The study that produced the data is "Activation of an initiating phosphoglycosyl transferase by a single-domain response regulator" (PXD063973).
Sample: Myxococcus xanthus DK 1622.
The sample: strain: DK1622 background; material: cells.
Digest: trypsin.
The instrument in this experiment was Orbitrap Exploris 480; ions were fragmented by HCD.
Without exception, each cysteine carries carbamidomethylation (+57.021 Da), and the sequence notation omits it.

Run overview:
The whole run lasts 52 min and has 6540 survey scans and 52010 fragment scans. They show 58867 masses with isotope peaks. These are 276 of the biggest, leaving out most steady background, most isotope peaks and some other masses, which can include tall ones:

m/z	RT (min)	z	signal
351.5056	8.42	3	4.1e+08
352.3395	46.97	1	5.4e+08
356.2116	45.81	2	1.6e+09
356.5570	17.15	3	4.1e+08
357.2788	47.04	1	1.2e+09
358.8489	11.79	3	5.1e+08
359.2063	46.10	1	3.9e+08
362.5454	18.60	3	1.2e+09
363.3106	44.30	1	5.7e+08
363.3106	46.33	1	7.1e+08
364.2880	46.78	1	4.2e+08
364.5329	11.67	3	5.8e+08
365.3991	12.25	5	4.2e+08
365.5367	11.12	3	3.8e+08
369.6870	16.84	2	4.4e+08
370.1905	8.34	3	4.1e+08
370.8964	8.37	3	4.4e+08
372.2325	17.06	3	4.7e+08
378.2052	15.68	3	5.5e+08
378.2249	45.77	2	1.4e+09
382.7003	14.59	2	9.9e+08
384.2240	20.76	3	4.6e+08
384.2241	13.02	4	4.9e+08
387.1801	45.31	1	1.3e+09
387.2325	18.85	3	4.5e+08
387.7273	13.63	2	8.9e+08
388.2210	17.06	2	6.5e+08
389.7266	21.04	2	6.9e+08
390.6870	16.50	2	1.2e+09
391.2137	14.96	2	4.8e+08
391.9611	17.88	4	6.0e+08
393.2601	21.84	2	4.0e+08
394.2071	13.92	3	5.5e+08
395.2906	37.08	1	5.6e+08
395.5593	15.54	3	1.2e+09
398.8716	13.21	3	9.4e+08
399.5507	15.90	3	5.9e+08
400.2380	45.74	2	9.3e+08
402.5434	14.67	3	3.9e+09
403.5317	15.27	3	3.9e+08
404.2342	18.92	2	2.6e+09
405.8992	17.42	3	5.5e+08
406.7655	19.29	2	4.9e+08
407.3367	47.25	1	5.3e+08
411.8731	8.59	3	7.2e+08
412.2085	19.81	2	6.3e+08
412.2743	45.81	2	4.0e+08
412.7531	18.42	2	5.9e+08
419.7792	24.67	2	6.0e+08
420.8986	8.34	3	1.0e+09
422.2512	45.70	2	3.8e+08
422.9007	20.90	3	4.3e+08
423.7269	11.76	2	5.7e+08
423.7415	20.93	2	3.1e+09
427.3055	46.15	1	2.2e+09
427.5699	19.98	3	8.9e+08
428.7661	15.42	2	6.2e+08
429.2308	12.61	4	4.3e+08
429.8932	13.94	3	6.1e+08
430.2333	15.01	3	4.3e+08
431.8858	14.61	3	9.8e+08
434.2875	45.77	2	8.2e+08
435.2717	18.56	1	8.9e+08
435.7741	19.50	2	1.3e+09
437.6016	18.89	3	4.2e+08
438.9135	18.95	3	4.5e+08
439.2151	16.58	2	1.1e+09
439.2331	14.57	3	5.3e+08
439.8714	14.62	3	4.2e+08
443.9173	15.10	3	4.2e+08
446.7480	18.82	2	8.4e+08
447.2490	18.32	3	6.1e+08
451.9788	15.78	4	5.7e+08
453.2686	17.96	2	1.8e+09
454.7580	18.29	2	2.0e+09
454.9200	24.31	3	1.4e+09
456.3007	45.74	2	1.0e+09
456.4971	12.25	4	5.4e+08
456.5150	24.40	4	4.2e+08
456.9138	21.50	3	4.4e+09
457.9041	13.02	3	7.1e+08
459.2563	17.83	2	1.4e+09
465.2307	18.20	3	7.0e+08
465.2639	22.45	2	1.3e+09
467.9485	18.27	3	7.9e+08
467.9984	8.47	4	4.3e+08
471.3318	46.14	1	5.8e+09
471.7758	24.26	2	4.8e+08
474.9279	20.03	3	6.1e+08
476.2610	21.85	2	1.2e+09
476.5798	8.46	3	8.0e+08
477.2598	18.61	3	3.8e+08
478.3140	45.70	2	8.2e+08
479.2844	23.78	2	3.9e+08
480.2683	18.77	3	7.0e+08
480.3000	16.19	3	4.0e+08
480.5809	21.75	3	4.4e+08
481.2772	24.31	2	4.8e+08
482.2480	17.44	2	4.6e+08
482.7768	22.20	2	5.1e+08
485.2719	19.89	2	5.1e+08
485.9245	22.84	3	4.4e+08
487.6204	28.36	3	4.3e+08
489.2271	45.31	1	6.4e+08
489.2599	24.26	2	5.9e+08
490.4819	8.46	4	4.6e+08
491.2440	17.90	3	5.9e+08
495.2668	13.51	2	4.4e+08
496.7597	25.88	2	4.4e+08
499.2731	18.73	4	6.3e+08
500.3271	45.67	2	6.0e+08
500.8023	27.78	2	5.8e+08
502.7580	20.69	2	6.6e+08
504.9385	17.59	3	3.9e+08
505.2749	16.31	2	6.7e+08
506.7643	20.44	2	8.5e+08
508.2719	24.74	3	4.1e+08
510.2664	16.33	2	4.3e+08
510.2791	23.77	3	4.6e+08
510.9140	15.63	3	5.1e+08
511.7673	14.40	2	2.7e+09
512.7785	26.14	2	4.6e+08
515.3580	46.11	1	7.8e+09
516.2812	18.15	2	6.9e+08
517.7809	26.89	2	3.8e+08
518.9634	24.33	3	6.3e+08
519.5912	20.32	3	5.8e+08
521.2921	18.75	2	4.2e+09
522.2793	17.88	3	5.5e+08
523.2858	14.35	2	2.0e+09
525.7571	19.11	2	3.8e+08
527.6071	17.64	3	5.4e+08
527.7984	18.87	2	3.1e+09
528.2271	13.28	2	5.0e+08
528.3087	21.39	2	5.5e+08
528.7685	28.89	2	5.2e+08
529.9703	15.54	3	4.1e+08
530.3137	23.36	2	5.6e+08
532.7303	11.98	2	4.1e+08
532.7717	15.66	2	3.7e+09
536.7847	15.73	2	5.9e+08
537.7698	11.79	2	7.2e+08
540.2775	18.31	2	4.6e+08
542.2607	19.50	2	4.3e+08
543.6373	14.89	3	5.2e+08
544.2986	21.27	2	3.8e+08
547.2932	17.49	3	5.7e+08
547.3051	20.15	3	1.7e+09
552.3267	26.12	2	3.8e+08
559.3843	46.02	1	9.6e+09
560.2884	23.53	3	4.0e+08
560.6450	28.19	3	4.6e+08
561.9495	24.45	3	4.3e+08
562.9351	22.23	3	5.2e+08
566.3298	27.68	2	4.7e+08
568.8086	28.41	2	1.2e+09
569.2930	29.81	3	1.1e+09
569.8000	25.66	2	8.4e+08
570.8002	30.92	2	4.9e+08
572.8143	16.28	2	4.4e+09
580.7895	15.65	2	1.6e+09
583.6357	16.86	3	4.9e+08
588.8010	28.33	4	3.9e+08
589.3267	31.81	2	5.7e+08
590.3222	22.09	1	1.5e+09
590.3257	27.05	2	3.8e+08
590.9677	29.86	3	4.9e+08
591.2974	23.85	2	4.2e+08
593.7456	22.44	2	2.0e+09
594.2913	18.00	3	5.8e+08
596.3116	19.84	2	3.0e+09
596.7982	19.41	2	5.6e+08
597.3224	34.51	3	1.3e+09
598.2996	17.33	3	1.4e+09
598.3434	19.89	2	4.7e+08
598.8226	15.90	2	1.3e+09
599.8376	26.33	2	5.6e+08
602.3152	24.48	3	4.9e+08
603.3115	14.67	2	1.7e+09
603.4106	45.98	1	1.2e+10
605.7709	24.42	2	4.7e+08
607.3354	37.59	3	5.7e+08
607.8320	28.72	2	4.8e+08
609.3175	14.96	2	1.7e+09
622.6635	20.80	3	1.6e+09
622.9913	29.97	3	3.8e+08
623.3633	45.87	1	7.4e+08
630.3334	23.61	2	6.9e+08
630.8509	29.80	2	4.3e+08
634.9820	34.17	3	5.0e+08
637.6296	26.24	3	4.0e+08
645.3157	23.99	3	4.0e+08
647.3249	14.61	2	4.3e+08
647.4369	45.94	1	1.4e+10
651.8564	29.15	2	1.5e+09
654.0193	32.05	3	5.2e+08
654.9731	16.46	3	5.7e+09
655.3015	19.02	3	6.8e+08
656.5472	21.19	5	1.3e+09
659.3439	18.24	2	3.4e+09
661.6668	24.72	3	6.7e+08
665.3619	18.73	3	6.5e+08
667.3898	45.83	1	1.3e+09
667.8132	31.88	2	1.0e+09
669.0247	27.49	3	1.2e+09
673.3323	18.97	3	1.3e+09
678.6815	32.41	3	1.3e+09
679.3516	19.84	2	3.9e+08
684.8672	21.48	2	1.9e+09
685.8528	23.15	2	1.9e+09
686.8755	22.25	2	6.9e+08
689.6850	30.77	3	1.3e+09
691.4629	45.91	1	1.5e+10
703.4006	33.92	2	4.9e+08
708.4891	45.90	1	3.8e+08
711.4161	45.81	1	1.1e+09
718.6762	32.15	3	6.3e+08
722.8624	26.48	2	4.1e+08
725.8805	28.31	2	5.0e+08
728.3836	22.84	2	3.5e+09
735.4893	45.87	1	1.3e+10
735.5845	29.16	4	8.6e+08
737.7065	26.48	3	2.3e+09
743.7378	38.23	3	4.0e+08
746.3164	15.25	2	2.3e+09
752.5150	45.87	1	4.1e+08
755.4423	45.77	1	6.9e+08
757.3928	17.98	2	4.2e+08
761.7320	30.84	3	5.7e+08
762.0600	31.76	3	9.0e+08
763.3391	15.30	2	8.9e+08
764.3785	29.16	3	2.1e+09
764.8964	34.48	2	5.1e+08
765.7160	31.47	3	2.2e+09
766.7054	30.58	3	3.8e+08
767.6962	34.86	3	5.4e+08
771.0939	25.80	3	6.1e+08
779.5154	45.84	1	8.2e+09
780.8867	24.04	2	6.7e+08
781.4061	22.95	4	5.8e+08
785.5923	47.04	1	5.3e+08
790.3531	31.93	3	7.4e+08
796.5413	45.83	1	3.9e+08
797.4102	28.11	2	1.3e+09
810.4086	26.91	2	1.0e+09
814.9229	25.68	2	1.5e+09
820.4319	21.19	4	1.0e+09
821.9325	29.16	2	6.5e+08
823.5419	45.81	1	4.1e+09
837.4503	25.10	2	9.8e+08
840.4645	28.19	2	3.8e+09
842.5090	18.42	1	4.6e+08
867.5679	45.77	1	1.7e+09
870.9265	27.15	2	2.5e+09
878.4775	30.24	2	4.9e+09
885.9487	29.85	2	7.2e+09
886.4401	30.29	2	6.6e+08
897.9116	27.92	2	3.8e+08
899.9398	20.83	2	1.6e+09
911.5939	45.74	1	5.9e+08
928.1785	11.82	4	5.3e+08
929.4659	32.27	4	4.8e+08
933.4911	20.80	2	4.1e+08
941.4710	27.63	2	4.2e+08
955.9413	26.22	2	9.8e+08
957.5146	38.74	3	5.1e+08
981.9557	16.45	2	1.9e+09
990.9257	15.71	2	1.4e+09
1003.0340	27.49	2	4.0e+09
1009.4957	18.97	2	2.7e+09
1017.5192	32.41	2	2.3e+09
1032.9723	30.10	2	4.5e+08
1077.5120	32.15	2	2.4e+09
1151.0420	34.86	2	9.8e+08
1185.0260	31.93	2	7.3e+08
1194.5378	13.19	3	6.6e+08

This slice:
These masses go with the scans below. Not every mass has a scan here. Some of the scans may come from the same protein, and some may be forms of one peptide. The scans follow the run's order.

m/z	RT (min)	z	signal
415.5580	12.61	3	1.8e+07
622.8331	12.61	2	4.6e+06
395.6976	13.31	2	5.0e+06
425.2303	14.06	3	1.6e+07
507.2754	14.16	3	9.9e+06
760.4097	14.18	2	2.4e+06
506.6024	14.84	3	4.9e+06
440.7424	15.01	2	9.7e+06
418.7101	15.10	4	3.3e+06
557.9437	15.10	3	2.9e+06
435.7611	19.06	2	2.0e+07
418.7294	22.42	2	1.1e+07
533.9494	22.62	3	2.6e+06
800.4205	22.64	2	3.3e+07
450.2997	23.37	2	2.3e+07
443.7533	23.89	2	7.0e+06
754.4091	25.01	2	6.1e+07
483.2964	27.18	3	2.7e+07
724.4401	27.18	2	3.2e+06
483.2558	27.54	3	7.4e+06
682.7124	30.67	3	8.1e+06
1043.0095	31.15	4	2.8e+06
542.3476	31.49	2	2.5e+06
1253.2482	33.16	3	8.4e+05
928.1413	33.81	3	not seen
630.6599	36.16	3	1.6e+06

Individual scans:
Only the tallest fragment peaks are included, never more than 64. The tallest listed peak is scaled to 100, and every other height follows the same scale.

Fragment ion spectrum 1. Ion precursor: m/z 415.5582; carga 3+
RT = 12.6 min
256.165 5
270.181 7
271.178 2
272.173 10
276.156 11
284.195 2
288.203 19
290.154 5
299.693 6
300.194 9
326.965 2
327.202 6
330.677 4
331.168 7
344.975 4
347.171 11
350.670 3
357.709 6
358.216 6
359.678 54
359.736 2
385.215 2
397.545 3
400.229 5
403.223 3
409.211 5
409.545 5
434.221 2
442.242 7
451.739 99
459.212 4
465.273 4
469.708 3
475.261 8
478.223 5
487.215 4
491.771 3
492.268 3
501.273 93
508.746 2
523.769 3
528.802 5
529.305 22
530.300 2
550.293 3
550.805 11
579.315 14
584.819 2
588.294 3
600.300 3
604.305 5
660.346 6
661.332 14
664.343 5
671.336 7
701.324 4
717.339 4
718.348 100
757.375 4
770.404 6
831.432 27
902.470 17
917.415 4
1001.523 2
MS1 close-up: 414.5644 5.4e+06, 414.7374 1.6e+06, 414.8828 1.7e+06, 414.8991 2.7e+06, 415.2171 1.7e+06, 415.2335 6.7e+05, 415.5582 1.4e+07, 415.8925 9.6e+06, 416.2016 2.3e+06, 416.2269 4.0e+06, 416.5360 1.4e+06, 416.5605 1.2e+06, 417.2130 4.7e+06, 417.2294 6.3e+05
Best hit: SGVVAIGGEKDGR (prob. 99%)
From: Alanine--tRNA ligase (alaS, Q1D084)
Peaks accounted for: 256.165 -> GVV internal, 270.181 -> VVA internal, 284.195 -> VAI internal, 327.202 -> GVVA internal, 331.168 -> y6++, 347.171 -> y3, 350.670 -> y7-H2O++, 359.678 -> y7++, 451.739 -> y9++, 475.261 -> y4, 492.268 -> y10-H2O++, 501.273 -> y10++, 550.805 -> y11++, 579.315 -> y12++, 604.305 -> y5, 661.332 -> y6, 701.324 -> y7-NH3, 718.348 -> y7, 770.404 -> b9, 831.432 -> y8, 902.470 -> y9

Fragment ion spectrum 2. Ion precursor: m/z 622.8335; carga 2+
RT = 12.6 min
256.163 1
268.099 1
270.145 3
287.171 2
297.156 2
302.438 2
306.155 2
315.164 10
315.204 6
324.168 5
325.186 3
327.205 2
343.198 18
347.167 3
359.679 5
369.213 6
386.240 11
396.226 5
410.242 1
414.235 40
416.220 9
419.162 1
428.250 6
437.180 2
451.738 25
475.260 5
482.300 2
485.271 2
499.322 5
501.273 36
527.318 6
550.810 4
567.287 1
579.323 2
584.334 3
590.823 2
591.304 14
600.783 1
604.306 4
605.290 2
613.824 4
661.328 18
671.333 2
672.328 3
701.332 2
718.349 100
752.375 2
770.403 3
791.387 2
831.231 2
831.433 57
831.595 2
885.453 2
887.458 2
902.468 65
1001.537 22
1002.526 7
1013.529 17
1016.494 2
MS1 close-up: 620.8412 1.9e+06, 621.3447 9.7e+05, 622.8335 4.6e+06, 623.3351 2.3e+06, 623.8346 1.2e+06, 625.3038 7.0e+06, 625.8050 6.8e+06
The same neutral mass as scan 1, in a different charge state and at about the same time. Recurring here: scan 1's y7, y7++, y8, y9, y9++, y10++, y11++ and y12++.
Best hit: SGVVAIGGEKDGR (prob. 99%)
From: Alanine--tRNA ligase (alaS, Q1D084)
Peaks accounted for: 256.163 -> GVV internal, 297.156 -> GEK-H2O internal, 315.164 -> GEK internal, 315.204 -> a4, 325.186 -> b4-H2O, 327.205 -> GVVA internal, 343.198 -> b4, 347.167 -> y3, 359.679 -> y7++, 386.240 -> a5, 396.226 -> b5-H2O, 414.235 -> b5, 416.220 -> y8++, 451.738 -> y9++, 475.260 -> y4, 499.322 -> a6, 501.273 -> y10++, 527.318 -> b6, 550.810 -> y11++, 579.323 -> y12++, 584.334 -> b7, 604.306 -> y5, 613.824 -> p-H2O++, 661.328 -> y6, 718.349 -> y7, 770.403 -> b9, 831.433 -> y8, 885.453 -> y9-NH3, 902.468 -> y9, 1001.537 -> y10, 1013.529 -> b11

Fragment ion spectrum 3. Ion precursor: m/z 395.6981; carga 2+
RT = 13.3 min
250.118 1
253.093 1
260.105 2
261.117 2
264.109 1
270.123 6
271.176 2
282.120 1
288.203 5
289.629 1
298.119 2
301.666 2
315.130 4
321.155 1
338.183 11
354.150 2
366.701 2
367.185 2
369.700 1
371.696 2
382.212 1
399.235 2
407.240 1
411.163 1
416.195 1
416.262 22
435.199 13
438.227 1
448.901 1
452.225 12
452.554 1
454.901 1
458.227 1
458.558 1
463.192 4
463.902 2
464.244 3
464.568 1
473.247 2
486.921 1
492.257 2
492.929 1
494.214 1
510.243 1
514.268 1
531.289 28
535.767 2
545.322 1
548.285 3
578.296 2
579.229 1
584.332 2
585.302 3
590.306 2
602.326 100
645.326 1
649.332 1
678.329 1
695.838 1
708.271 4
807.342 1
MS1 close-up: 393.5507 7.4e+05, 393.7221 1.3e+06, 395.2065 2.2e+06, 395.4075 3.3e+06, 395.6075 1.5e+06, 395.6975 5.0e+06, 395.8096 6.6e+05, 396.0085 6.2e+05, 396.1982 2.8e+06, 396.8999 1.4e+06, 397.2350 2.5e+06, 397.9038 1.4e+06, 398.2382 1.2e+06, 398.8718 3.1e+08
Best hit: GMADQLR (prob. 99%)
From: Alanine--tRNA ligase (alaS, Q1D084)
Peaks accounted for: 260.105 -> b3, 271.176 -> y2-NH3, 288.203 -> y2, 301.666 -> y5++, 315.130 -> ADQ internal, 367.185 -> y6++, 399.235 -> y3-NH3, 416.262 -> y3, 514.268 -> y4-NH3, 531.289 -> y4, 585.302 -> y5-NH3, 602.326 -> y5

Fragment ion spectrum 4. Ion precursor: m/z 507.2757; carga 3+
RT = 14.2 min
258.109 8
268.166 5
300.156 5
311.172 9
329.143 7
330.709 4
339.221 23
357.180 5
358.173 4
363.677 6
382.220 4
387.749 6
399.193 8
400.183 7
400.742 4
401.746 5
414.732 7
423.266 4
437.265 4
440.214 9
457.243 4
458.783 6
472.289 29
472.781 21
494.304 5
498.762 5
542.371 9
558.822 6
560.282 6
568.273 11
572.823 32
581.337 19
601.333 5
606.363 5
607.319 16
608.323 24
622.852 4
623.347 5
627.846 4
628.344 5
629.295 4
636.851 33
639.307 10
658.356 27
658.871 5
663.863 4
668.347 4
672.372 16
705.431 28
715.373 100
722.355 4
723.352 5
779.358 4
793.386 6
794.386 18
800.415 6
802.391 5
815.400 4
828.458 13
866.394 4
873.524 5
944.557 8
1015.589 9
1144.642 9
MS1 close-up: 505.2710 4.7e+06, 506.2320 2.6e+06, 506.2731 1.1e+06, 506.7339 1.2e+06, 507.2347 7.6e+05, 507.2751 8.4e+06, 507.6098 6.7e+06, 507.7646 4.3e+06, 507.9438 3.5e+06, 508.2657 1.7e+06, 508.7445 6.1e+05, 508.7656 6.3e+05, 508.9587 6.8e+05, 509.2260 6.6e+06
Best hit: KKVSVYPAAAEQASA (prob. 99%)
From: Large ribosomal subunit protein bL27 (rpmA, Q1DC96)
Peaks accounted for: 311.172 -> PAAA internal, 358.173 -> y4-H2O, 400.183 -> AAEQ internal, 401.746 -> b7++, 437.265 -> b8++, 440.214 -> PAAAE internal, 472.781 -> b9++, 542.371 -> b5, 568.273 -> PAAAEQ internal, 572.823 -> b11++, 627.846 -> b12-H2O++, 628.344 -> b12-NH3++, 629.295 -> y7-H2O, 636.851 -> b12++, 663.863 -> b13-NH3++, 672.372 -> b13++, 705.431 -> b6, 815.400 -> y9, 873.524 -> b8, 944.557 -> b9, 1015.589 -> b10, 1144.642 -> b11

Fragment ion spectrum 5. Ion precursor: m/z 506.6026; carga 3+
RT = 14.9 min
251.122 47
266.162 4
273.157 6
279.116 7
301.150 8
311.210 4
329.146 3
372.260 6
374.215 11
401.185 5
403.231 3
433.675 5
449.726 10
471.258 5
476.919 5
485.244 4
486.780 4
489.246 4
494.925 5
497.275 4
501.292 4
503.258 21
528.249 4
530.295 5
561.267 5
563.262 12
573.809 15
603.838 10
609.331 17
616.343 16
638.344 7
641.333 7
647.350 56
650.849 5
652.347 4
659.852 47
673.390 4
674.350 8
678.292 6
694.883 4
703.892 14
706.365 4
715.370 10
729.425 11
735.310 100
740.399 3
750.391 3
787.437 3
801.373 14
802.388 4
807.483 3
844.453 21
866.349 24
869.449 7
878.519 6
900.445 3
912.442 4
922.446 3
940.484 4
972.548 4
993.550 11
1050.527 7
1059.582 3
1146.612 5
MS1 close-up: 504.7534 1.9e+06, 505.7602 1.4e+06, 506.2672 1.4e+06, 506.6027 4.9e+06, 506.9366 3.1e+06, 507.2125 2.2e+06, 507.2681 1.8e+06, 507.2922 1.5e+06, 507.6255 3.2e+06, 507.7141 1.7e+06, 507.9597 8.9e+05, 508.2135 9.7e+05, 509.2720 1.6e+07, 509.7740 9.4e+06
Best hit: AQTASSKDLLEQAR (prob. 99%)
From: Alanine--tRNA ligase (alaS, Q1D084)
Peaks accounted for: 273.157 -> a3, 301.150 -> b3, 329.146 -> EQA internal, 374.215 -> y3, 485.244 -> y4-H2O, 486.780 -> y8++, 503.258 -> y4, 530.295 -> y9++, 573.809 -> y10++, 609.331 -> y11++, 616.343 -> y5, 650.849 -> y12-H2O++, 659.852 -> y12++, 674.350 -> b7, 715.370 -> y13-NH3++, 729.425 -> y6, 844.453 -> y7, 972.548 -> y8, 1059.582 -> y9, 1146.612 -> y10
Likely co-fragmented peptide: FMGDCVER, 2+, precursor 507.21. Ions: 279.116 -> b2, 403.231 -> y3, 563.262 -> y4, 678.292 -> y5, 735.310 -> y6, 866.349 -> y7

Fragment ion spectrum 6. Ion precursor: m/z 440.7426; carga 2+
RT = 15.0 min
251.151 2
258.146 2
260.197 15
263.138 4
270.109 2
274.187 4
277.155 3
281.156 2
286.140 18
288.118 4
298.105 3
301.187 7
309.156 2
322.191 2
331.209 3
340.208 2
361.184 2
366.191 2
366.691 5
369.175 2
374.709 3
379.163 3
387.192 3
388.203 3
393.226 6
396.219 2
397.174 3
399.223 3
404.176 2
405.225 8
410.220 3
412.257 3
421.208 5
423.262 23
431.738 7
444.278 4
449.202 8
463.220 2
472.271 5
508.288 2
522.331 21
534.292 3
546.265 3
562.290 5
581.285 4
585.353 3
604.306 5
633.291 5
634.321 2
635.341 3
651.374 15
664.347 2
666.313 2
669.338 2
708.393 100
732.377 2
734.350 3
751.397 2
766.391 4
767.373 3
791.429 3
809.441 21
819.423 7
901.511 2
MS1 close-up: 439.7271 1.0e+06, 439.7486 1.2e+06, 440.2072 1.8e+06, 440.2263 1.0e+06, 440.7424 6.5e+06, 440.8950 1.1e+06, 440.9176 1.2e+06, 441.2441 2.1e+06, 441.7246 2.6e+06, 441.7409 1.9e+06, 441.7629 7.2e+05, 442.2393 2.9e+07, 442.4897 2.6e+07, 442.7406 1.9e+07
Best hit: ATGEVYLK (prob. 99%)
From: Alanine--tRNA ligase (alaS, Q1D084)
Peaks accounted for: 260.197 -> y2, 263.138 -> VY internal, 270.109 -> TGE-H2O internal, 277.155 -> YL internal, 286.140 -> GEV internal, 288.118 -> TGE internal, 387.192 -> TGEV internal, 396.219 -> y7-H2O++, 405.225 -> y7++, 423.262 -> y3, 431.738 -> p-H2O++, 449.202 -> GEVY internal, 522.331 -> y4, 651.374 -> y5, 708.393 -> y6, 791.429 -> y7-H2O, 809.441 -> y7

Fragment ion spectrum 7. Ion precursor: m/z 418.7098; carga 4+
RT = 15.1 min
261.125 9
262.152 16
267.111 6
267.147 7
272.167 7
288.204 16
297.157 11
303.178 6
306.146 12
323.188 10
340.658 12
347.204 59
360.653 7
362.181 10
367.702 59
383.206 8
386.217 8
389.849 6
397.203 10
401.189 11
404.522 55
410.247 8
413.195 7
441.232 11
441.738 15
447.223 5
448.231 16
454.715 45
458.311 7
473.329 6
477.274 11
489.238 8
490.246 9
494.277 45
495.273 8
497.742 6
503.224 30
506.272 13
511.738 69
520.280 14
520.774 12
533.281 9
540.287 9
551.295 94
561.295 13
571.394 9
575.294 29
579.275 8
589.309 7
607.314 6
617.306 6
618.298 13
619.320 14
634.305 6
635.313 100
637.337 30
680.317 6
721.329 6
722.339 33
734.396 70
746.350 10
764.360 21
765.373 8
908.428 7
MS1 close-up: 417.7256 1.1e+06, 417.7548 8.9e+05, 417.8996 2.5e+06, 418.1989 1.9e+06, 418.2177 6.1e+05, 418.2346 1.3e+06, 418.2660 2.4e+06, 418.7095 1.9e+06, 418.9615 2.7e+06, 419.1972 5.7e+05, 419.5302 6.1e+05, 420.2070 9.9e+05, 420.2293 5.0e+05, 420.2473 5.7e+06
Best hit: AGGKHNDLDNVGFTAR (prob. 90%)
From: Alanine--tRNA ligase (alaS, Q1D084)
Peaks accounted for: 267.147 -> y5-H2O++, 297.157 -> b4-NH3, 306.146 -> GFT internal, 340.658 -> b7++, 347.204 -> y3, 397.203 -> b8++, 454.715 -> b9++, 494.277 -> y4, 503.224 -> b10-NH3++, 511.738 -> b10++, 533.281 -> y5-H2O, 551.295 -> y5, 680.317 -> b7, 908.428 -> b9

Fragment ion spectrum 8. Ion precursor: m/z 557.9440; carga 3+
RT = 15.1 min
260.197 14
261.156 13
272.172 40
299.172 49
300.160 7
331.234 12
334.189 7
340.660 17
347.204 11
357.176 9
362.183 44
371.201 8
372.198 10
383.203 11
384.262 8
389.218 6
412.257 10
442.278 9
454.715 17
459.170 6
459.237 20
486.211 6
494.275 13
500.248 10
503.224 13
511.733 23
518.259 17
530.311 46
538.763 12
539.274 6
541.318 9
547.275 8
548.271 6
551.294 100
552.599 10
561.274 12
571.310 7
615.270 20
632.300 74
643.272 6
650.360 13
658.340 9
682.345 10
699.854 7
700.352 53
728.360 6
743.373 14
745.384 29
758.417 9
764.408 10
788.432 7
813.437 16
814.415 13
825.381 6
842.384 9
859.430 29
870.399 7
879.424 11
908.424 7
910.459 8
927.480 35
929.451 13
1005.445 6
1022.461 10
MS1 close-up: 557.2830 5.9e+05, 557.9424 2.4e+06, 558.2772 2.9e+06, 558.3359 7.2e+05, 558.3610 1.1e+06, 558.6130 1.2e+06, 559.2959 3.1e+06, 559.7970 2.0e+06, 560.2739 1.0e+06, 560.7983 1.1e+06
Same neutral mass as scan 7, at another charge and at about the same time. Shared peaks include that scan's b7++, b9, b9++, b10++, y3, y4 and y5.
Best hit: AGGKHNDLDNVGFTAR (prob. 90%)
From: Alanine--tRNA ligase (alaS, Q1D084)
Peaks accounted for: 340.660 -> b7++, 347.204 -> y3, 454.715 -> b9++, 494.275 -> y4, 503.224 -> b10-NH3++, 511.733 -> b10++, 547.275 -> b6-H2O, 551.294 -> y5, 561.274 -> b11++, 650.360 -> y6, 764.408 -> y7, 879.424 -> y8, 908.424 -> b9, 1005.445 -> b10-NH3, 1022.461 -> b10
Likely co-fragmented peptide: IKAEEEININEQNK, 3+, precursor 557.96. Ions: 261.156 -> y2, 389.218 -> y3, 518.259 -> y4, 571.310 -> b5, 632.300 -> y5, 700.352 -> b6, 745.384 -> y6, 813.437 -> b7, 859.430 -> y7, 927.480 -> b8

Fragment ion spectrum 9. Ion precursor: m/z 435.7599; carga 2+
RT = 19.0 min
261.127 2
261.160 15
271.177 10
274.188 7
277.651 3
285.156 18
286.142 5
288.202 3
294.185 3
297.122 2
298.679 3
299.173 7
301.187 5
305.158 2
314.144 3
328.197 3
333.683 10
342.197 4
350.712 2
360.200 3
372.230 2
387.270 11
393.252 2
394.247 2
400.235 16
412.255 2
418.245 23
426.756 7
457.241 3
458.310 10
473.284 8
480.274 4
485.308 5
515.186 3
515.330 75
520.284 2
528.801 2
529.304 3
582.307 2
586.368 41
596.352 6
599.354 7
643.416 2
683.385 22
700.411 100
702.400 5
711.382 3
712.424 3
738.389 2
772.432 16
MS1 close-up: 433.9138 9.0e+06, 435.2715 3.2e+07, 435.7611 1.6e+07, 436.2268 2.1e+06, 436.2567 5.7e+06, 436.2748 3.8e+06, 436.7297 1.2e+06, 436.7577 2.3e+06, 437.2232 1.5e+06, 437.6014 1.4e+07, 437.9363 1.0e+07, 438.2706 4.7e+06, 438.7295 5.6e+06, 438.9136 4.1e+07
Best hit: GINAGALVR (prob. 95%)
From: Alanine--tRNA ligase (alaS, Q1D084)
Peaks accounted for: 274.188 -> y2, 285.156 -> b3, 299.173 -> INA internal, 314.144 -> NAGA internal, 342.197 -> y7-NH3++, 350.712 -> y7++, 387.270 -> y3, 426.756 -> p-H2O++, 458.310 -> y4, 515.330 -> y5, 586.368 -> y6, 683.385 -> y7-NH3, 700.411 -> y7

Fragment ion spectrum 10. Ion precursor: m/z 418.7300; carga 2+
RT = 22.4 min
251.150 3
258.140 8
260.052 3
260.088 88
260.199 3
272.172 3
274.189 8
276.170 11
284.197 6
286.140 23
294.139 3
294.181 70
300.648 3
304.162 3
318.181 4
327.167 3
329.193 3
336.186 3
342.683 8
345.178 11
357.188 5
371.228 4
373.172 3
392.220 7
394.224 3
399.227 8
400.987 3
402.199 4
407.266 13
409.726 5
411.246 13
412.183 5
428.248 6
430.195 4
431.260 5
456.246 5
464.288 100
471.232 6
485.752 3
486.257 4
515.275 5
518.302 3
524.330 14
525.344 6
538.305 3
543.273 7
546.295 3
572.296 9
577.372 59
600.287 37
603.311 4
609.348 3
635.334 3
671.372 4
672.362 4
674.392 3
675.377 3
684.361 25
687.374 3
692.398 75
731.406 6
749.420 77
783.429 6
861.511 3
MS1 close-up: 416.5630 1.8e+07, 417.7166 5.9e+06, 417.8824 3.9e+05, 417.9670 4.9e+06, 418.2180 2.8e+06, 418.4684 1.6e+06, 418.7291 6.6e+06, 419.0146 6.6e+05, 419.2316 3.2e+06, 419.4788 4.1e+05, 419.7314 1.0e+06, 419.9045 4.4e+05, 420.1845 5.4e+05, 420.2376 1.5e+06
Best hit: SGDIGLFK (prob. 99%)
From: Alanine--tRNA ligase (alaS, Q1D084)
Peaks accounted for: 260.088 -> b3, 276.170 -> y2-H2O, 284.197 -> IGL internal, 286.140 -> GDI internal, 294.181 -> y2, 318.181 -> GLF internal, 345.178 -> a4, 373.172 -> b4, 399.227 -> DIGL internal, 402.199 -> a5, 407.266 -> y3, 409.726 -> p-H2O++, 412.183 -> b5-H2O, 430.195 -> b5, 464.288 -> y4, 543.273 -> b6, 577.372 -> y5, 674.392 -> y6-H2O, 675.377 -> y6-NH3, 692.398 -> y6, 731.406 -> y7-H2O, 749.420 -> y7
Likely co-fragmented peptide: AREWGVDAVCLHVR, 4+, precursor 417.72. Ions: 274.189 -> y2, 357.188 -> b3, 411.246 -> y3, 524.330 -> y4, 600.287 -> b5, 684.361 -> y5, 783.429 -> y6

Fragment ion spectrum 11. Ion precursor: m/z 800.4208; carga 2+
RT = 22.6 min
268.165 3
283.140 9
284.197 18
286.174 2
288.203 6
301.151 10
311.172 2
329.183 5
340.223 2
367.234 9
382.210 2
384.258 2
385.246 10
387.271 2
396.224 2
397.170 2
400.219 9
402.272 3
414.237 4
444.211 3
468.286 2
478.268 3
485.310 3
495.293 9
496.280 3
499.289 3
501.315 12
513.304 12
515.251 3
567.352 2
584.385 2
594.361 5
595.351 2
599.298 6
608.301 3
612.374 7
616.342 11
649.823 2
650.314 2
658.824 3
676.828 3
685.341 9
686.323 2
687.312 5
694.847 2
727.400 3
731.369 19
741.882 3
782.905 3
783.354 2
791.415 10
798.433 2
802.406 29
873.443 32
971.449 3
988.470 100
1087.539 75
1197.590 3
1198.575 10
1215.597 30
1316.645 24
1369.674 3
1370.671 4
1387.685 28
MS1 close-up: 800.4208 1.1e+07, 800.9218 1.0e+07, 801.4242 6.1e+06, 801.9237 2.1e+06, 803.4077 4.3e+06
Best hit: VLATQVDAADDNVLR (prob. 99%)
From: Alanine--tRNA ligase (alaS, Q1D084)
Peaks accounted for: 268.165 -> LAT-H2O internal, 283.140 -> ATQ-H2O internal, 284.197 -> b3, 286.174 -> LAT internal, 288.203 -> y2, 301.151 -> ATQ internal, 311.172 -> TQV-H2O internal, 329.183 -> TQV internal, 367.234 -> b4-H2O, 385.246 -> b4, 387.271 -> y3, 400.219 -> ATQV internal, 414.237 -> LATQ internal, 444.211 -> TQVD internal, 485.310 -> a5, 495.293 -> b5-H2O, 496.280 -> b5-NH3, 501.315 -> y4, 513.304 -> b5, 594.361 -> b6-H2O, 595.351 -> b6-NH3, 599.298 -> y11-H2O++, 608.301 -> y11++, 612.374 -> b6, 616.342 -> y5, 649.823 -> y12-H2O++, 650.314 -> y12-NH3++, 658.824 -> y12++, 685.341 -> y13-H2O++, 727.400 -> b7, 731.369 -> y6, 741.882 -> y14-H2O++, 791.415 -> p-H2O++, 798.433 -> b8, 802.406 -> y7, 873.443 -> y8, 971.449 -> y9-NH3, 988.470 -> y9, 1087.539 -> y10, 1197.590 -> y11-H2O, 1198.575 -> y11-NH3, 1215.597 -> y11, 1316.645 -> y12, 1369.674 -> y13-H2O, 1370.671 -> y13-H2O M+1, 1387.685 -> y13

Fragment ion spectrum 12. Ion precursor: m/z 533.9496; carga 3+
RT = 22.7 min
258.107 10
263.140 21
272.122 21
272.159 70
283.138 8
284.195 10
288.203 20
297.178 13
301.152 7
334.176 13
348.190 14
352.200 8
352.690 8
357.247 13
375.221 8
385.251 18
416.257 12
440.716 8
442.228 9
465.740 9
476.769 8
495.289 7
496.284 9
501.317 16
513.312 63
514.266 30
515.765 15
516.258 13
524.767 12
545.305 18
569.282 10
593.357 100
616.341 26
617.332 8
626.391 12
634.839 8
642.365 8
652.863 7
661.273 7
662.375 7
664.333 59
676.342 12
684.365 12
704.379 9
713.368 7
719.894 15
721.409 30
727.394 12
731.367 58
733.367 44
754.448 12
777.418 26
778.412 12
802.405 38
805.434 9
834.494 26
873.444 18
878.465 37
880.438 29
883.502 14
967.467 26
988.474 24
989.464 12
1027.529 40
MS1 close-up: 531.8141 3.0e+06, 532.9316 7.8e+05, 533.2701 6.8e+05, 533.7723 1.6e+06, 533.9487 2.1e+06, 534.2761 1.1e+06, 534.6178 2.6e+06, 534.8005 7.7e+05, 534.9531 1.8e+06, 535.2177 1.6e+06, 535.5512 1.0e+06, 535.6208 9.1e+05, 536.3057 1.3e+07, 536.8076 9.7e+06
Same neutral mass as scan 11, in a different charge state and at about the same time. Recurring here: scan 11's b7, y2, y4, y5, y6, y7, y8 and y9.
Best hit: VLATQVDAADDNVLR (prob. 99%)
From: Alanine--tRNA ligase (alaS, Q1D084)
Peaks accounted for: 258.107 -> DAA internal, 283.138 -> ATQ-H2O internal, 284.195 -> b3, 288.203 -> y2, 301.152 -> ATQ internal, 385.251 -> b4, 442.228 -> DNVL internal, 495.289 -> b5-H2O, 496.284 -> b5-NH3, 501.317 -> y4, 513.312 -> b5, 616.341 -> y5, 713.368 -> y6-H2O, 727.394 -> b7, 731.367 -> y6, 802.405 -> y7, 873.444 -> y8, 967.467 -> b10-NH3, 988.474 -> y9

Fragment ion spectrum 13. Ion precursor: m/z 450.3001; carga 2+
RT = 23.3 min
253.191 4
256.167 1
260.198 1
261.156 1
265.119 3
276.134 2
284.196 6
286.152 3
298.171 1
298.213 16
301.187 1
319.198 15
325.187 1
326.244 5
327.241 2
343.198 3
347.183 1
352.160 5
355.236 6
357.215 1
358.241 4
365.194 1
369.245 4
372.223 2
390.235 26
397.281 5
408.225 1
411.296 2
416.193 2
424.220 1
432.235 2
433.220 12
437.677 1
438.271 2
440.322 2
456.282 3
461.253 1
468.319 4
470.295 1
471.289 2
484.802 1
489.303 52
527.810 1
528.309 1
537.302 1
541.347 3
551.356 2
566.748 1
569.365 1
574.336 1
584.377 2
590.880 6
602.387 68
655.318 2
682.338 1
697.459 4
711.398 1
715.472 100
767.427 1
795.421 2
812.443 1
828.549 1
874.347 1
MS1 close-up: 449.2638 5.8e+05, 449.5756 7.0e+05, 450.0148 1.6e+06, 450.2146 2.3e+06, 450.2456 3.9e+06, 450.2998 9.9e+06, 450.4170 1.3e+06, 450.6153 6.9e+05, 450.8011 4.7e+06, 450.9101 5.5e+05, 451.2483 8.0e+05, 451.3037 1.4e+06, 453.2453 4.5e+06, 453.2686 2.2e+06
Best hit: AIILVAATK (prob. 99%)
From: Alanine--tRNA ligase (alaS, Q1D084)
Peaks accounted for: 284.196 -> LVA internal, 298.213 -> b3, 301.187 -> y3-H2O, 319.198 -> y3, 326.244 -> ILV internal, 343.198 -> VAAT internal, 355.236 -> LVAA internal, 358.241 -> y7++, 372.223 -> y4-H2O, 390.235 -> y4, 397.281 -> ILVA internal, 411.296 -> b4, 471.289 -> y5-H2O, 489.303 -> y5, 584.377 -> y6-H2O, 602.387 -> y6, 697.459 -> y7-H2O, 715.472 -> y7, 828.549 -> y8
Likely co-fragmented peptide: GSIYHSHSFDATMTHIAGWK, 5+, precursor 450.01. Ions: 461.253 -> y4, 574.336 -> y5, 711.398 -> y6, 812.443 -> y7

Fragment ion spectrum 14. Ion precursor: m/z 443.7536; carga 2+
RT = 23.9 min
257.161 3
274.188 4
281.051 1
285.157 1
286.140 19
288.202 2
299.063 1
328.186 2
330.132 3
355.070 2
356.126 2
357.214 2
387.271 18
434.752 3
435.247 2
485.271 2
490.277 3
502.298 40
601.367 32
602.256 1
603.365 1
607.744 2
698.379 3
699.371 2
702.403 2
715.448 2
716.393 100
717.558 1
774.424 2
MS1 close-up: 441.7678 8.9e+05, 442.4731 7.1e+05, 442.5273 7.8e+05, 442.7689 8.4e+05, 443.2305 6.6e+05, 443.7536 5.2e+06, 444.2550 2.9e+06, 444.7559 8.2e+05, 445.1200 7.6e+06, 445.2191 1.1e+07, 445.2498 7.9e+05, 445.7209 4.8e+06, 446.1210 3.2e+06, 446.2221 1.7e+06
Best hit: GLDVDLVR (prob. 99%)
From: Alanine--tRNA ligase (alaS, Q1D084)
Peaks accounted for: 257.161 -> y2-NH3, 274.188 -> y2, 286.140 -> b3, 328.186 -> LDV internal, 330.132 -> DVD internal, 387.271 -> y3, 434.752 -> p-H2O++, 485.271 -> y4-NH3, 502.298 -> y4, 601.367 -> y5, 698.379 -> y6-H2O, 699.371 -> y6-NH3, 716.393 -> y6

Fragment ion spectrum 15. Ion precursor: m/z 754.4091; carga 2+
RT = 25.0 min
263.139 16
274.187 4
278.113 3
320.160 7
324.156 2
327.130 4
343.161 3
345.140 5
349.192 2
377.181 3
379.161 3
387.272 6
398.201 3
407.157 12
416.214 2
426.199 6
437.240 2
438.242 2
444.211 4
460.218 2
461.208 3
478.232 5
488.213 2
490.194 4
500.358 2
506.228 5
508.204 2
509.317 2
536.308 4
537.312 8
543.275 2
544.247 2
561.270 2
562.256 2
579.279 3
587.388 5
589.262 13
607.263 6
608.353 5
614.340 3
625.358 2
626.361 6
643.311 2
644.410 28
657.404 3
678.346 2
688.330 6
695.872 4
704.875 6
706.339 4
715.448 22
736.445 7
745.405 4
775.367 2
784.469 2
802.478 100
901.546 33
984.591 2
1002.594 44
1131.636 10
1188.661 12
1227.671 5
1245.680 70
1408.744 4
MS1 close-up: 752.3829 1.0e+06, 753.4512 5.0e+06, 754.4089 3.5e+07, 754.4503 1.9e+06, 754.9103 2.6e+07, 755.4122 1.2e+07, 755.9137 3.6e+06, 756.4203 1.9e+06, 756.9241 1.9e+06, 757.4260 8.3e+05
Best hit: VYGGETVSAGSILVR (prob. 99%)
From: Large ribosomal subunit protein bL27 (rpmA, Q1DC96)
Peaks accounted for: 263.139 -> b2, 274.187 -> y2, 278.113 -> YGG internal, 320.160 -> b3, 345.140 -> GGET internal, 377.181 -> b4, 387.272 -> y3, 407.157 -> YGGE internal, 478.232 -> a5, 488.213 -> b5-H2O, 500.358 -> y4, 506.228 -> b5, 587.388 -> y5, 589.262 -> b6-H2O, 614.340 -> y13-H2O++, 644.410 -> y6, 678.346 -> a7, 688.330 -> b7-H2O, 695.872 -> y14-H2O++, 704.875 -> y14++, 706.339 -> b7, 715.448 -> y7, 745.405 -> p-H2O++, 775.367 -> b8-H2O, 784.469 -> y8-H2O, 802.478 -> y8, 901.546 -> y9, 984.591 -> y10-H2O, 1002.594 -> y10, 1131.636 -> y11, 1188.661 -> y12, 1227.671 -> y13-H2O, 1245.680 -> y13, 1408.744 -> y14

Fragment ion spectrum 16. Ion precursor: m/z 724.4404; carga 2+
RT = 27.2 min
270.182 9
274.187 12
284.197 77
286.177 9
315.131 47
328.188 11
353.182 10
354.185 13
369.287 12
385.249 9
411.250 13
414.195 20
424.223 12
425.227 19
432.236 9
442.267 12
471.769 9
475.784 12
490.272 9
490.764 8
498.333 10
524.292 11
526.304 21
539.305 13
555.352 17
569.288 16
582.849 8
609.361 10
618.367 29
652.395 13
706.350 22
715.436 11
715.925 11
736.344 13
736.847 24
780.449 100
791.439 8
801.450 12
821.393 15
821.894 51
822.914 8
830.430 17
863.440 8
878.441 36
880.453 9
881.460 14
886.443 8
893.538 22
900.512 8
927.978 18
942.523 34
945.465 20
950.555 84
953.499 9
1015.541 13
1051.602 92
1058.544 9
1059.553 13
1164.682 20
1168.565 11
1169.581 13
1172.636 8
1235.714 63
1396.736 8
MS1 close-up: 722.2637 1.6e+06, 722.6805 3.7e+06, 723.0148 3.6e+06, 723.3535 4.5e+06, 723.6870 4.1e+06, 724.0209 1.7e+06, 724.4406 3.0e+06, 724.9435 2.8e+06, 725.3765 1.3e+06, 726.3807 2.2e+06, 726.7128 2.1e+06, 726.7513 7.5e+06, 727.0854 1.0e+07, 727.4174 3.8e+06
Best hit: IVALTGIGALQHVR (prob. 99%)
From: Alanine--tRNA ligase (alaS, Q1D084)
Peaks accounted for: 274.187 -> y2, 284.197 -> b3, 286.177 -> ALT internal, 385.249 -> VALT internal, 411.250 -> y3, 475.784 -> y9++, 498.333 -> b5, 526.304 -> y10++, 539.305 -> y4, 555.352 -> b6, 582.849 -> y11++, 609.361 -> y12-H2O++, 618.367 -> y12++, 652.395 -> y5, 715.436 -> p-H2O++, 715.925 -> p-NH3++, 780.449 -> y7, 893.538 -> y8, 950.555 -> y9, 1051.602 -> y10, 1164.682 -> y11, 1235.714 -> y12
Likely co-fragmented peptide: DAQVLGLSTDSEFVHHAWR, 3+, precursor 723.35. Ions: 315.131 -> b3, 432.236 -> y3, 706.350 -> y5, 1168.565 -> y9

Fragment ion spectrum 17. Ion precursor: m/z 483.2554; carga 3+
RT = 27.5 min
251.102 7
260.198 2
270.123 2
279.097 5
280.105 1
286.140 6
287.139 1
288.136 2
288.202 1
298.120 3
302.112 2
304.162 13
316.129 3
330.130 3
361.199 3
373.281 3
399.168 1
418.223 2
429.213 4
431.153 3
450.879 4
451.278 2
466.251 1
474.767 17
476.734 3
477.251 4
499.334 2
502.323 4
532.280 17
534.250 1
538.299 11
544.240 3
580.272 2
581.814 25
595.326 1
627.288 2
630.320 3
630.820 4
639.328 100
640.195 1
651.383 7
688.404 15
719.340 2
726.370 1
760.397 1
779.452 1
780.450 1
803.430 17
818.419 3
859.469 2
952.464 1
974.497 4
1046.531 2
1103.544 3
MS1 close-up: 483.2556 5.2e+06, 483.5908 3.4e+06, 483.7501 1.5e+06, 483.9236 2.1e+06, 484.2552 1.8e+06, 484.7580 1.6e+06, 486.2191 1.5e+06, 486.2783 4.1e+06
Best hit: GLDVDLVRFEER (prob. 99%)
From: Alanine--tRNA ligase (alaS, Q1D084)
Peaks accounted for: 286.140 -> b3, 304.162 -> y2, 330.130 -> DVD internal, 418.223 -> y6++, 466.251 -> y7-NH3++, 474.767 -> y7++, 477.251 -> p-H2O+++, 532.280 -> y8++, 580.272 -> y4, 581.814 -> y9++, 630.320 -> y10-H2O++, 630.820 -> y10-NH3++, 639.328 -> y10++, 818.419 -> y6-NH3, 1046.531 -> y8-NH3

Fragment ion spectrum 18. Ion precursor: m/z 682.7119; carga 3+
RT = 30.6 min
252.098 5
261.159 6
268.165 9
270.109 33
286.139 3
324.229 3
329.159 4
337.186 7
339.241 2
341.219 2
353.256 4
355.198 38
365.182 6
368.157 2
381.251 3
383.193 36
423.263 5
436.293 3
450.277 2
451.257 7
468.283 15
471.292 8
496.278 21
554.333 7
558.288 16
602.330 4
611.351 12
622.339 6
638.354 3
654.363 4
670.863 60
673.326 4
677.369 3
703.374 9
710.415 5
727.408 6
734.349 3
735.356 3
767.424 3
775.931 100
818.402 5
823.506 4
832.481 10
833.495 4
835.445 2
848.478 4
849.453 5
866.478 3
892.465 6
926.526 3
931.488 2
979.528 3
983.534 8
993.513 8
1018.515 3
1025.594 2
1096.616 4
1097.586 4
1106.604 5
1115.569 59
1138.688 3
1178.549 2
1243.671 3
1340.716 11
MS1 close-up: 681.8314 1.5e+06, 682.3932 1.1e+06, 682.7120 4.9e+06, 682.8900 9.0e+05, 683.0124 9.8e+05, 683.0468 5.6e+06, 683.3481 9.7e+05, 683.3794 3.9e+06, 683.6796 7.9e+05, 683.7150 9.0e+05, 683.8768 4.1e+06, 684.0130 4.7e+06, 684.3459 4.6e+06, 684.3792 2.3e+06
Best hit: DGPLIPLPKPSIDTGAGLER (prob. 99%)
From: Alanine--tRNA ligase (alaS, Q1D084)
Peaks accounted for: 252.098 -> b3-H2O, 268.165 -> GPL internal, 270.109 -> b3, 324.229 -> PLI internal, 339.241 -> LPK internal, 355.198 -> a4, 365.182 -> b4-H2O, 381.251 -> GPLI internal, 383.193 -> b4, 436.293 -> PLPK internal, 468.283 -> a5, 496.278 -> b5, 558.288 -> y11++, 602.330 -> y6, 622.339 -> y12++, 638.354 -> PKPSID internal, 670.863 -> y13++, 703.374 -> y7, 727.408 -> y14++, 767.424 -> y15-NH3++, 775.931 -> y15++, 818.402 -> y8, 832.481 -> y16++, 931.488 -> y9, 1018.515 -> y10, 1115.569 -> y11, 1243.671 -> y12, 1340.716 -> y13

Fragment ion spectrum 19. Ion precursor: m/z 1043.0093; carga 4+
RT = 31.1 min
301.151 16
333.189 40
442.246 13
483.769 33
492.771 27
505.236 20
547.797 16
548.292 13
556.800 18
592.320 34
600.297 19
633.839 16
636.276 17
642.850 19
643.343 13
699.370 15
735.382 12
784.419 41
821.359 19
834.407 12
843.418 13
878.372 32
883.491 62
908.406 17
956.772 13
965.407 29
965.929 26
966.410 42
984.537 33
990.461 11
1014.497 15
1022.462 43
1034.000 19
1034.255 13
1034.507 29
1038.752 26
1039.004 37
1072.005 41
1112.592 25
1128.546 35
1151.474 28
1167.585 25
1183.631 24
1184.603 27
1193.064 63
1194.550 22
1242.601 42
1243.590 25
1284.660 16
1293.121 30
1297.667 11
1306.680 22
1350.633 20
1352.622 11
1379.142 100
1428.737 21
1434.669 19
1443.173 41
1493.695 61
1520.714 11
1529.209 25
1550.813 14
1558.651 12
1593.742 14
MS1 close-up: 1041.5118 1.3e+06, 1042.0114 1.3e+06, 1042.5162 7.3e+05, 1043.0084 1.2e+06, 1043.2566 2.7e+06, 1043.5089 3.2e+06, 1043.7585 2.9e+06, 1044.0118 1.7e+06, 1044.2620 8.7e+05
Best hit: AIVKDGAEVTQATQGDTVELVLDRTPFYGESGGQMGDTGR (prob. 99%)
From: Alanine--tRNA ligase (alaS, Q1D084)
Peaks accounted for: 301.151 -> KDG internal, 333.189 -> y3, 442.246 -> b9++, 483.769 -> b10-H2O++, 492.771 -> b10++, 505.236 -> y5, 547.797 -> b11-H2O++, 548.292 -> b11-NH3++, 556.800 -> b11++, 592.320 -> b12++, 633.839 -> b13-H2O++, 636.276 -> y6, 642.850 -> b13++, 735.382 -> b15++, 784.419 -> b8, 821.359 -> y8, 834.407 -> b17-H2O++, 843.418 -> b17++, 878.372 -> y9, 883.491 -> b9, 908.406 -> y17++, 965.407 -> y10, 965.929 -> y18++, 984.537 -> b10, 1022.462 -> y19++, 1038.752 -> p-NH3++++, 1039.004 -> p-NH3++++ M+1, 1072.005 -> y20++, 1112.592 -> b11, 1128.546 -> y21++, 1151.474 -> y12, 1183.631 -> b12, 1193.064 -> y22++, 1242.601 -> y23++, 1293.121 -> y24++, 1297.667 -> b25-NH3++, 1350.633 -> y25++, 1379.142 -> y26++, 1434.669 -> y27-NH3++, 1443.173 -> y27++, 1493.695 -> y28++, 1520.714 -> y29-NH3++, 1529.209 -> y29++, 1558.651 -> y15

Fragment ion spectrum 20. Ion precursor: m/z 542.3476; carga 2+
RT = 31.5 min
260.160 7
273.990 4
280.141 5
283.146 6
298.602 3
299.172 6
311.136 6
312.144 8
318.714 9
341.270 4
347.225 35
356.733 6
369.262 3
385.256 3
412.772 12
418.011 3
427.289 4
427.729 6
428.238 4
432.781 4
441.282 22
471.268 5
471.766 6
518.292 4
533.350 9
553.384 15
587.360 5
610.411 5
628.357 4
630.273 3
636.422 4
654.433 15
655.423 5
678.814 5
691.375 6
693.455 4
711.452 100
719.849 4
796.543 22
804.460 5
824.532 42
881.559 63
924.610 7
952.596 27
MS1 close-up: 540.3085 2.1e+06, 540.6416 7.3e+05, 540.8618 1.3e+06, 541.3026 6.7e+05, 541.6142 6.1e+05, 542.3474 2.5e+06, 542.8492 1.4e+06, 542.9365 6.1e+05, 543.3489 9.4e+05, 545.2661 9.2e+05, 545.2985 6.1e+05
Best hit: RIVALTGIGAL (prob. 99%)
From: Alanine--tRNA ligase (alaS, Q1D084)
Peaks accounted for: 260.160 -> y3, 299.172 -> GIGA internal, 318.714 -> b6-H2O++, 341.270 -> a3, 347.225 -> b7-H2O++, 369.262 -> b3, 412.772 -> b8++, 441.282 -> b9++, 533.350 -> p-H2O++, 553.384 -> b5, 636.422 -> b6-H2O, 654.433 -> b6, 711.452 -> b7, 796.543 -> a8, 824.532 -> b8, 881.559 -> b9, 952.596 -> b10

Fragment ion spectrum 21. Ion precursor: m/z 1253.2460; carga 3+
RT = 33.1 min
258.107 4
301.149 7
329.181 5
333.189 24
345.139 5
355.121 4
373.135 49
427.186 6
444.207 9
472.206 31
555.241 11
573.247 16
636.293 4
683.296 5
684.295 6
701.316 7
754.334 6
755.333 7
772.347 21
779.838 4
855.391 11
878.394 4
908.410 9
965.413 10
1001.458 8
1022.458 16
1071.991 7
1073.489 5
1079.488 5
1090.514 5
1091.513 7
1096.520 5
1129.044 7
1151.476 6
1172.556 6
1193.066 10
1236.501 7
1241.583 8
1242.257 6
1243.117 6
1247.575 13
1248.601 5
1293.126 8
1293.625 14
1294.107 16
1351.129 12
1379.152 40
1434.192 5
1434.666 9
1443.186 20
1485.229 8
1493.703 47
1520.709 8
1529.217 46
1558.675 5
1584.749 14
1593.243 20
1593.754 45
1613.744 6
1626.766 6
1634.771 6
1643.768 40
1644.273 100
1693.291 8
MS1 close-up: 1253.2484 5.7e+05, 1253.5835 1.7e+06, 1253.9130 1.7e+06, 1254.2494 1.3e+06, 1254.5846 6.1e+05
Against scan 19, this peptide measures about 411.29 Da lighter. The peaks in common include scan 19's y19++, y20++, y22++, y24++, y26++, y27++, y28++ and y29++. Moved by the same mass: scan 19's b8 to 373.135 (b4 here), b9 to 472.206 (b5 here), b10 to 573.247 (b6 here), b11 to 701.316 (b7 here), b12 to 772.347 (b8 here).
Best hit: DGAEVTQATQGDTVELVLDRTPFYGESGGQMGDTGR (prob. 90%)
From: Alanine--tRNA ligase (alaS, Q1D084)
Peaks accounted for: 258.107 -> GAE internal, 301.149 -> TQA internal, 329.181 -> VTQ internal, 333.189 -> y3, 345.139 -> a4, 355.121 -> b4-H2O, 373.135 -> b4, 444.207 -> a5, 472.206 -> b5, 555.241 -> b6-H2O, 573.247 -> b6, 683.296 -> b7-H2O, 684.295 -> b7-NH3, 701.316 -> b7, 754.334 -> b8-H2O, 755.333 -> b8-NH3, 772.347 -> b8, 779.838 -> y15++, 855.391 -> b9-H2O, 878.394 -> y9, 908.410 -> y17++, 965.413 -> y10, 1001.458 -> b10, 1022.458 -> y19++, 1071.991 -> y20++, 1151.476 -> y12, 1193.066 -> y22++, 1247.575 -> p-NH3+++, 1293.126 -> y24++, 1293.625 -> y24++ M+1, 1379.152 -> y26++, 1434.192 -> y27-H2O++, 1434.666 -> y27-NH3++, 1443.186 -> y27++, 1493.703 -> y28++, 1520.709 -> y29-NH3++, 1529.217 -> y29++, 1558.675 -> y15, 1584.749 -> y30-NH3++, 1593.243 -> y30++, 1593.754 -> y30++ M+1, 1634.771 -> y31-H2O++, 1643.768 -> y31++, 1644.273 -> y31++ M+1, 1693.291 -> y32++

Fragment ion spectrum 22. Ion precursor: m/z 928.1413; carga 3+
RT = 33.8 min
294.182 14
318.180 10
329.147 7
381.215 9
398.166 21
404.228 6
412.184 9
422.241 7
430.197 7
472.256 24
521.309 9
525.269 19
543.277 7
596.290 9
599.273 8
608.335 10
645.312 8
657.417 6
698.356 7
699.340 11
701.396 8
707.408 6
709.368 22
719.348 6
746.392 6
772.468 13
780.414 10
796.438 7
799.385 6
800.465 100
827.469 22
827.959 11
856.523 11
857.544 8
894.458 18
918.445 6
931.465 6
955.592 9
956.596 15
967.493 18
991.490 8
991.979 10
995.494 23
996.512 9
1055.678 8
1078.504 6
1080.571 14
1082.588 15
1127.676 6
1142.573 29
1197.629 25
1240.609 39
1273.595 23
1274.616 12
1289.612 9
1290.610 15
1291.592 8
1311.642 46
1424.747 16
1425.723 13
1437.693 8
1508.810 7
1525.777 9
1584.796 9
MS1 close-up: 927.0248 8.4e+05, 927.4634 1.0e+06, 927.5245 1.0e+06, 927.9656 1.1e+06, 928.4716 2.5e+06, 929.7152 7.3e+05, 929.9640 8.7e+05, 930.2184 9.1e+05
Best hit: RVASSSLVPANDPTLMFTNAGMVQFK at M+1 (prob. 99%)
From: Alanine--tRNA ligase (alaS, Q1D084)
Peaks accounted for: 294.182 -> y2, 398.166 -> PAND internal, 404.228 -> y3-H2O, 422.241 -> y3, 521.309 -> y4, 698.356 -> b14++, 701.396 -> b7, 709.368 -> y6, 746.392 -> b15-NH3++, 772.468 -> a8, 780.414 -> y7, 800.465 -> b8, 894.458 -> y8, 991.490 -> y18++, 995.494 -> y9, 1082.588 -> b11, 1142.573 -> y10, 1197.629 -> b12, 1273.595 -> y11, 1508.810 -> b15, 1584.796 -> y14

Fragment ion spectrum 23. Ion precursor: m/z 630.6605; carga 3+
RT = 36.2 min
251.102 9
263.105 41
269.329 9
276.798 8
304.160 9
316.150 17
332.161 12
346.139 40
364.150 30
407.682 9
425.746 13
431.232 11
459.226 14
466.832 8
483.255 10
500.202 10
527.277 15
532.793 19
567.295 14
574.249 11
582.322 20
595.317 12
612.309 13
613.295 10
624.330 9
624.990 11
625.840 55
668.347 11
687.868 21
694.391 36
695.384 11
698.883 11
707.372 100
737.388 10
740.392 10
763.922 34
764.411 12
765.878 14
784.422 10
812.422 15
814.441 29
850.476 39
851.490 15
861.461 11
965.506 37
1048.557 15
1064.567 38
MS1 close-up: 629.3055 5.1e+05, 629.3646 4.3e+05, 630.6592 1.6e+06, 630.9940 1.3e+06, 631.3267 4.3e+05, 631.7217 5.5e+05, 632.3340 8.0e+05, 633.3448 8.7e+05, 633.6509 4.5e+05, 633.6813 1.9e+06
Best hit: DFTLYSVVDGVVKYER (prob. 99%)
From: Large ribosomal subunit protein bL27 (rpmA, Q1DC96)
Peaks accounted for: 251.102 -> YS internal, 263.105 -> b2, 304.160 -> y2, 346.139 -> b3-H2O, 364.150 -> b3, 425.746 -> y7++, 459.226 -> b4-H2O, 483.255 -> y8++, 532.793 -> y9++, 582.322 -> y10++, 595.317 -> y4, 624.990 -> p-NH3+++, 625.840 -> y11++, 694.391 -> y5, 707.372 -> y12++, 763.922 -> y13++, 814.441 -> y14++, 850.476 -> y7, 965.506 -> y8, 1064.567 -> y9

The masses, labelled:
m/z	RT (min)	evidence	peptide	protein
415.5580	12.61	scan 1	SGVVAIGGEKDGR	alaS
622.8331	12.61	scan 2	SGVVAIGGEKDGR	alaS
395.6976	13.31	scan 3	GMADQLR	alaS
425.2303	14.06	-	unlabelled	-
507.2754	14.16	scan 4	KKVSVYPAAAEQASA	rpmA
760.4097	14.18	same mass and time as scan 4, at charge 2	KKVSVYPAAAEQASA	rpmA
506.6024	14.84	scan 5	AQTASSKDLLEQAR	alaS
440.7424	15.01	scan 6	ATGEVYLK	alaS
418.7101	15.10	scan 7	AGGKHNDLDNVGFTAR	alaS
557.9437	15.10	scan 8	AGGKHNDLDNVGFTAR	alaS
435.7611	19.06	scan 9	GINAGALVR	alaS
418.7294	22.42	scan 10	SGDIGLFK	alaS
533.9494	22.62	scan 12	VLATQVDAADDNVLR	alaS
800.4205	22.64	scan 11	VLATQVDAADDNVLR	alaS
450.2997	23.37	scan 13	AIILVAATK	alaS
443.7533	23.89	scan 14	GLDVDLVR	alaS
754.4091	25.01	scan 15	VYGGETVSAGSILVR	rpmA
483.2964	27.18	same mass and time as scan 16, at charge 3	IVALTGIGALQHVR	alaS
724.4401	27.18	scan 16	IVALTGIGALQHVR	alaS
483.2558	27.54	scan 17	GLDVDLVRFEER	alaS
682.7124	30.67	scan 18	DGPLIPLPKPSIDTGAGLER	alaS
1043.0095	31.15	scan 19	AIVKDGAEVTQATQGDTVELVLDRTPFYGESGGQMGDTGR	alaS
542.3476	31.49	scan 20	RIVALTGIGAL	alaS
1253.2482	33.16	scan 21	DGAEVTQATQGDTVELVLDRTPFYGESGGQMGDTGR	alaS
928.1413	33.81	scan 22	RVASSSLVPANDPTLMFTNAGMVQFK at M+1	alaS
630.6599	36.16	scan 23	DFTLYSVVDGVVKYER	rpmA

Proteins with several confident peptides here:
- Scans 1, 2, 3, 5, 6, 7, 8, 9, 10, 11, 12, 13, 14, 16, 17, 18, 19, 20, 21 and 22: 17 peptides of Alanine--tRNA ligase (alaS, Q1D084). These scans cover residues 25-50, 73-88, 229-248, 428-439, 456-463, 489-528, 694-701, 714-728, 773-786, 793-814, 819-840 and 846-854 of its 898 residues.
- Scans 4, 15 and 23: 3 peptides of Large ribosomal subunit protein bL27 (rpmA, Q1DC96). These scans cover residues 25-39, 56-71 and 77-91 of its 91 residues.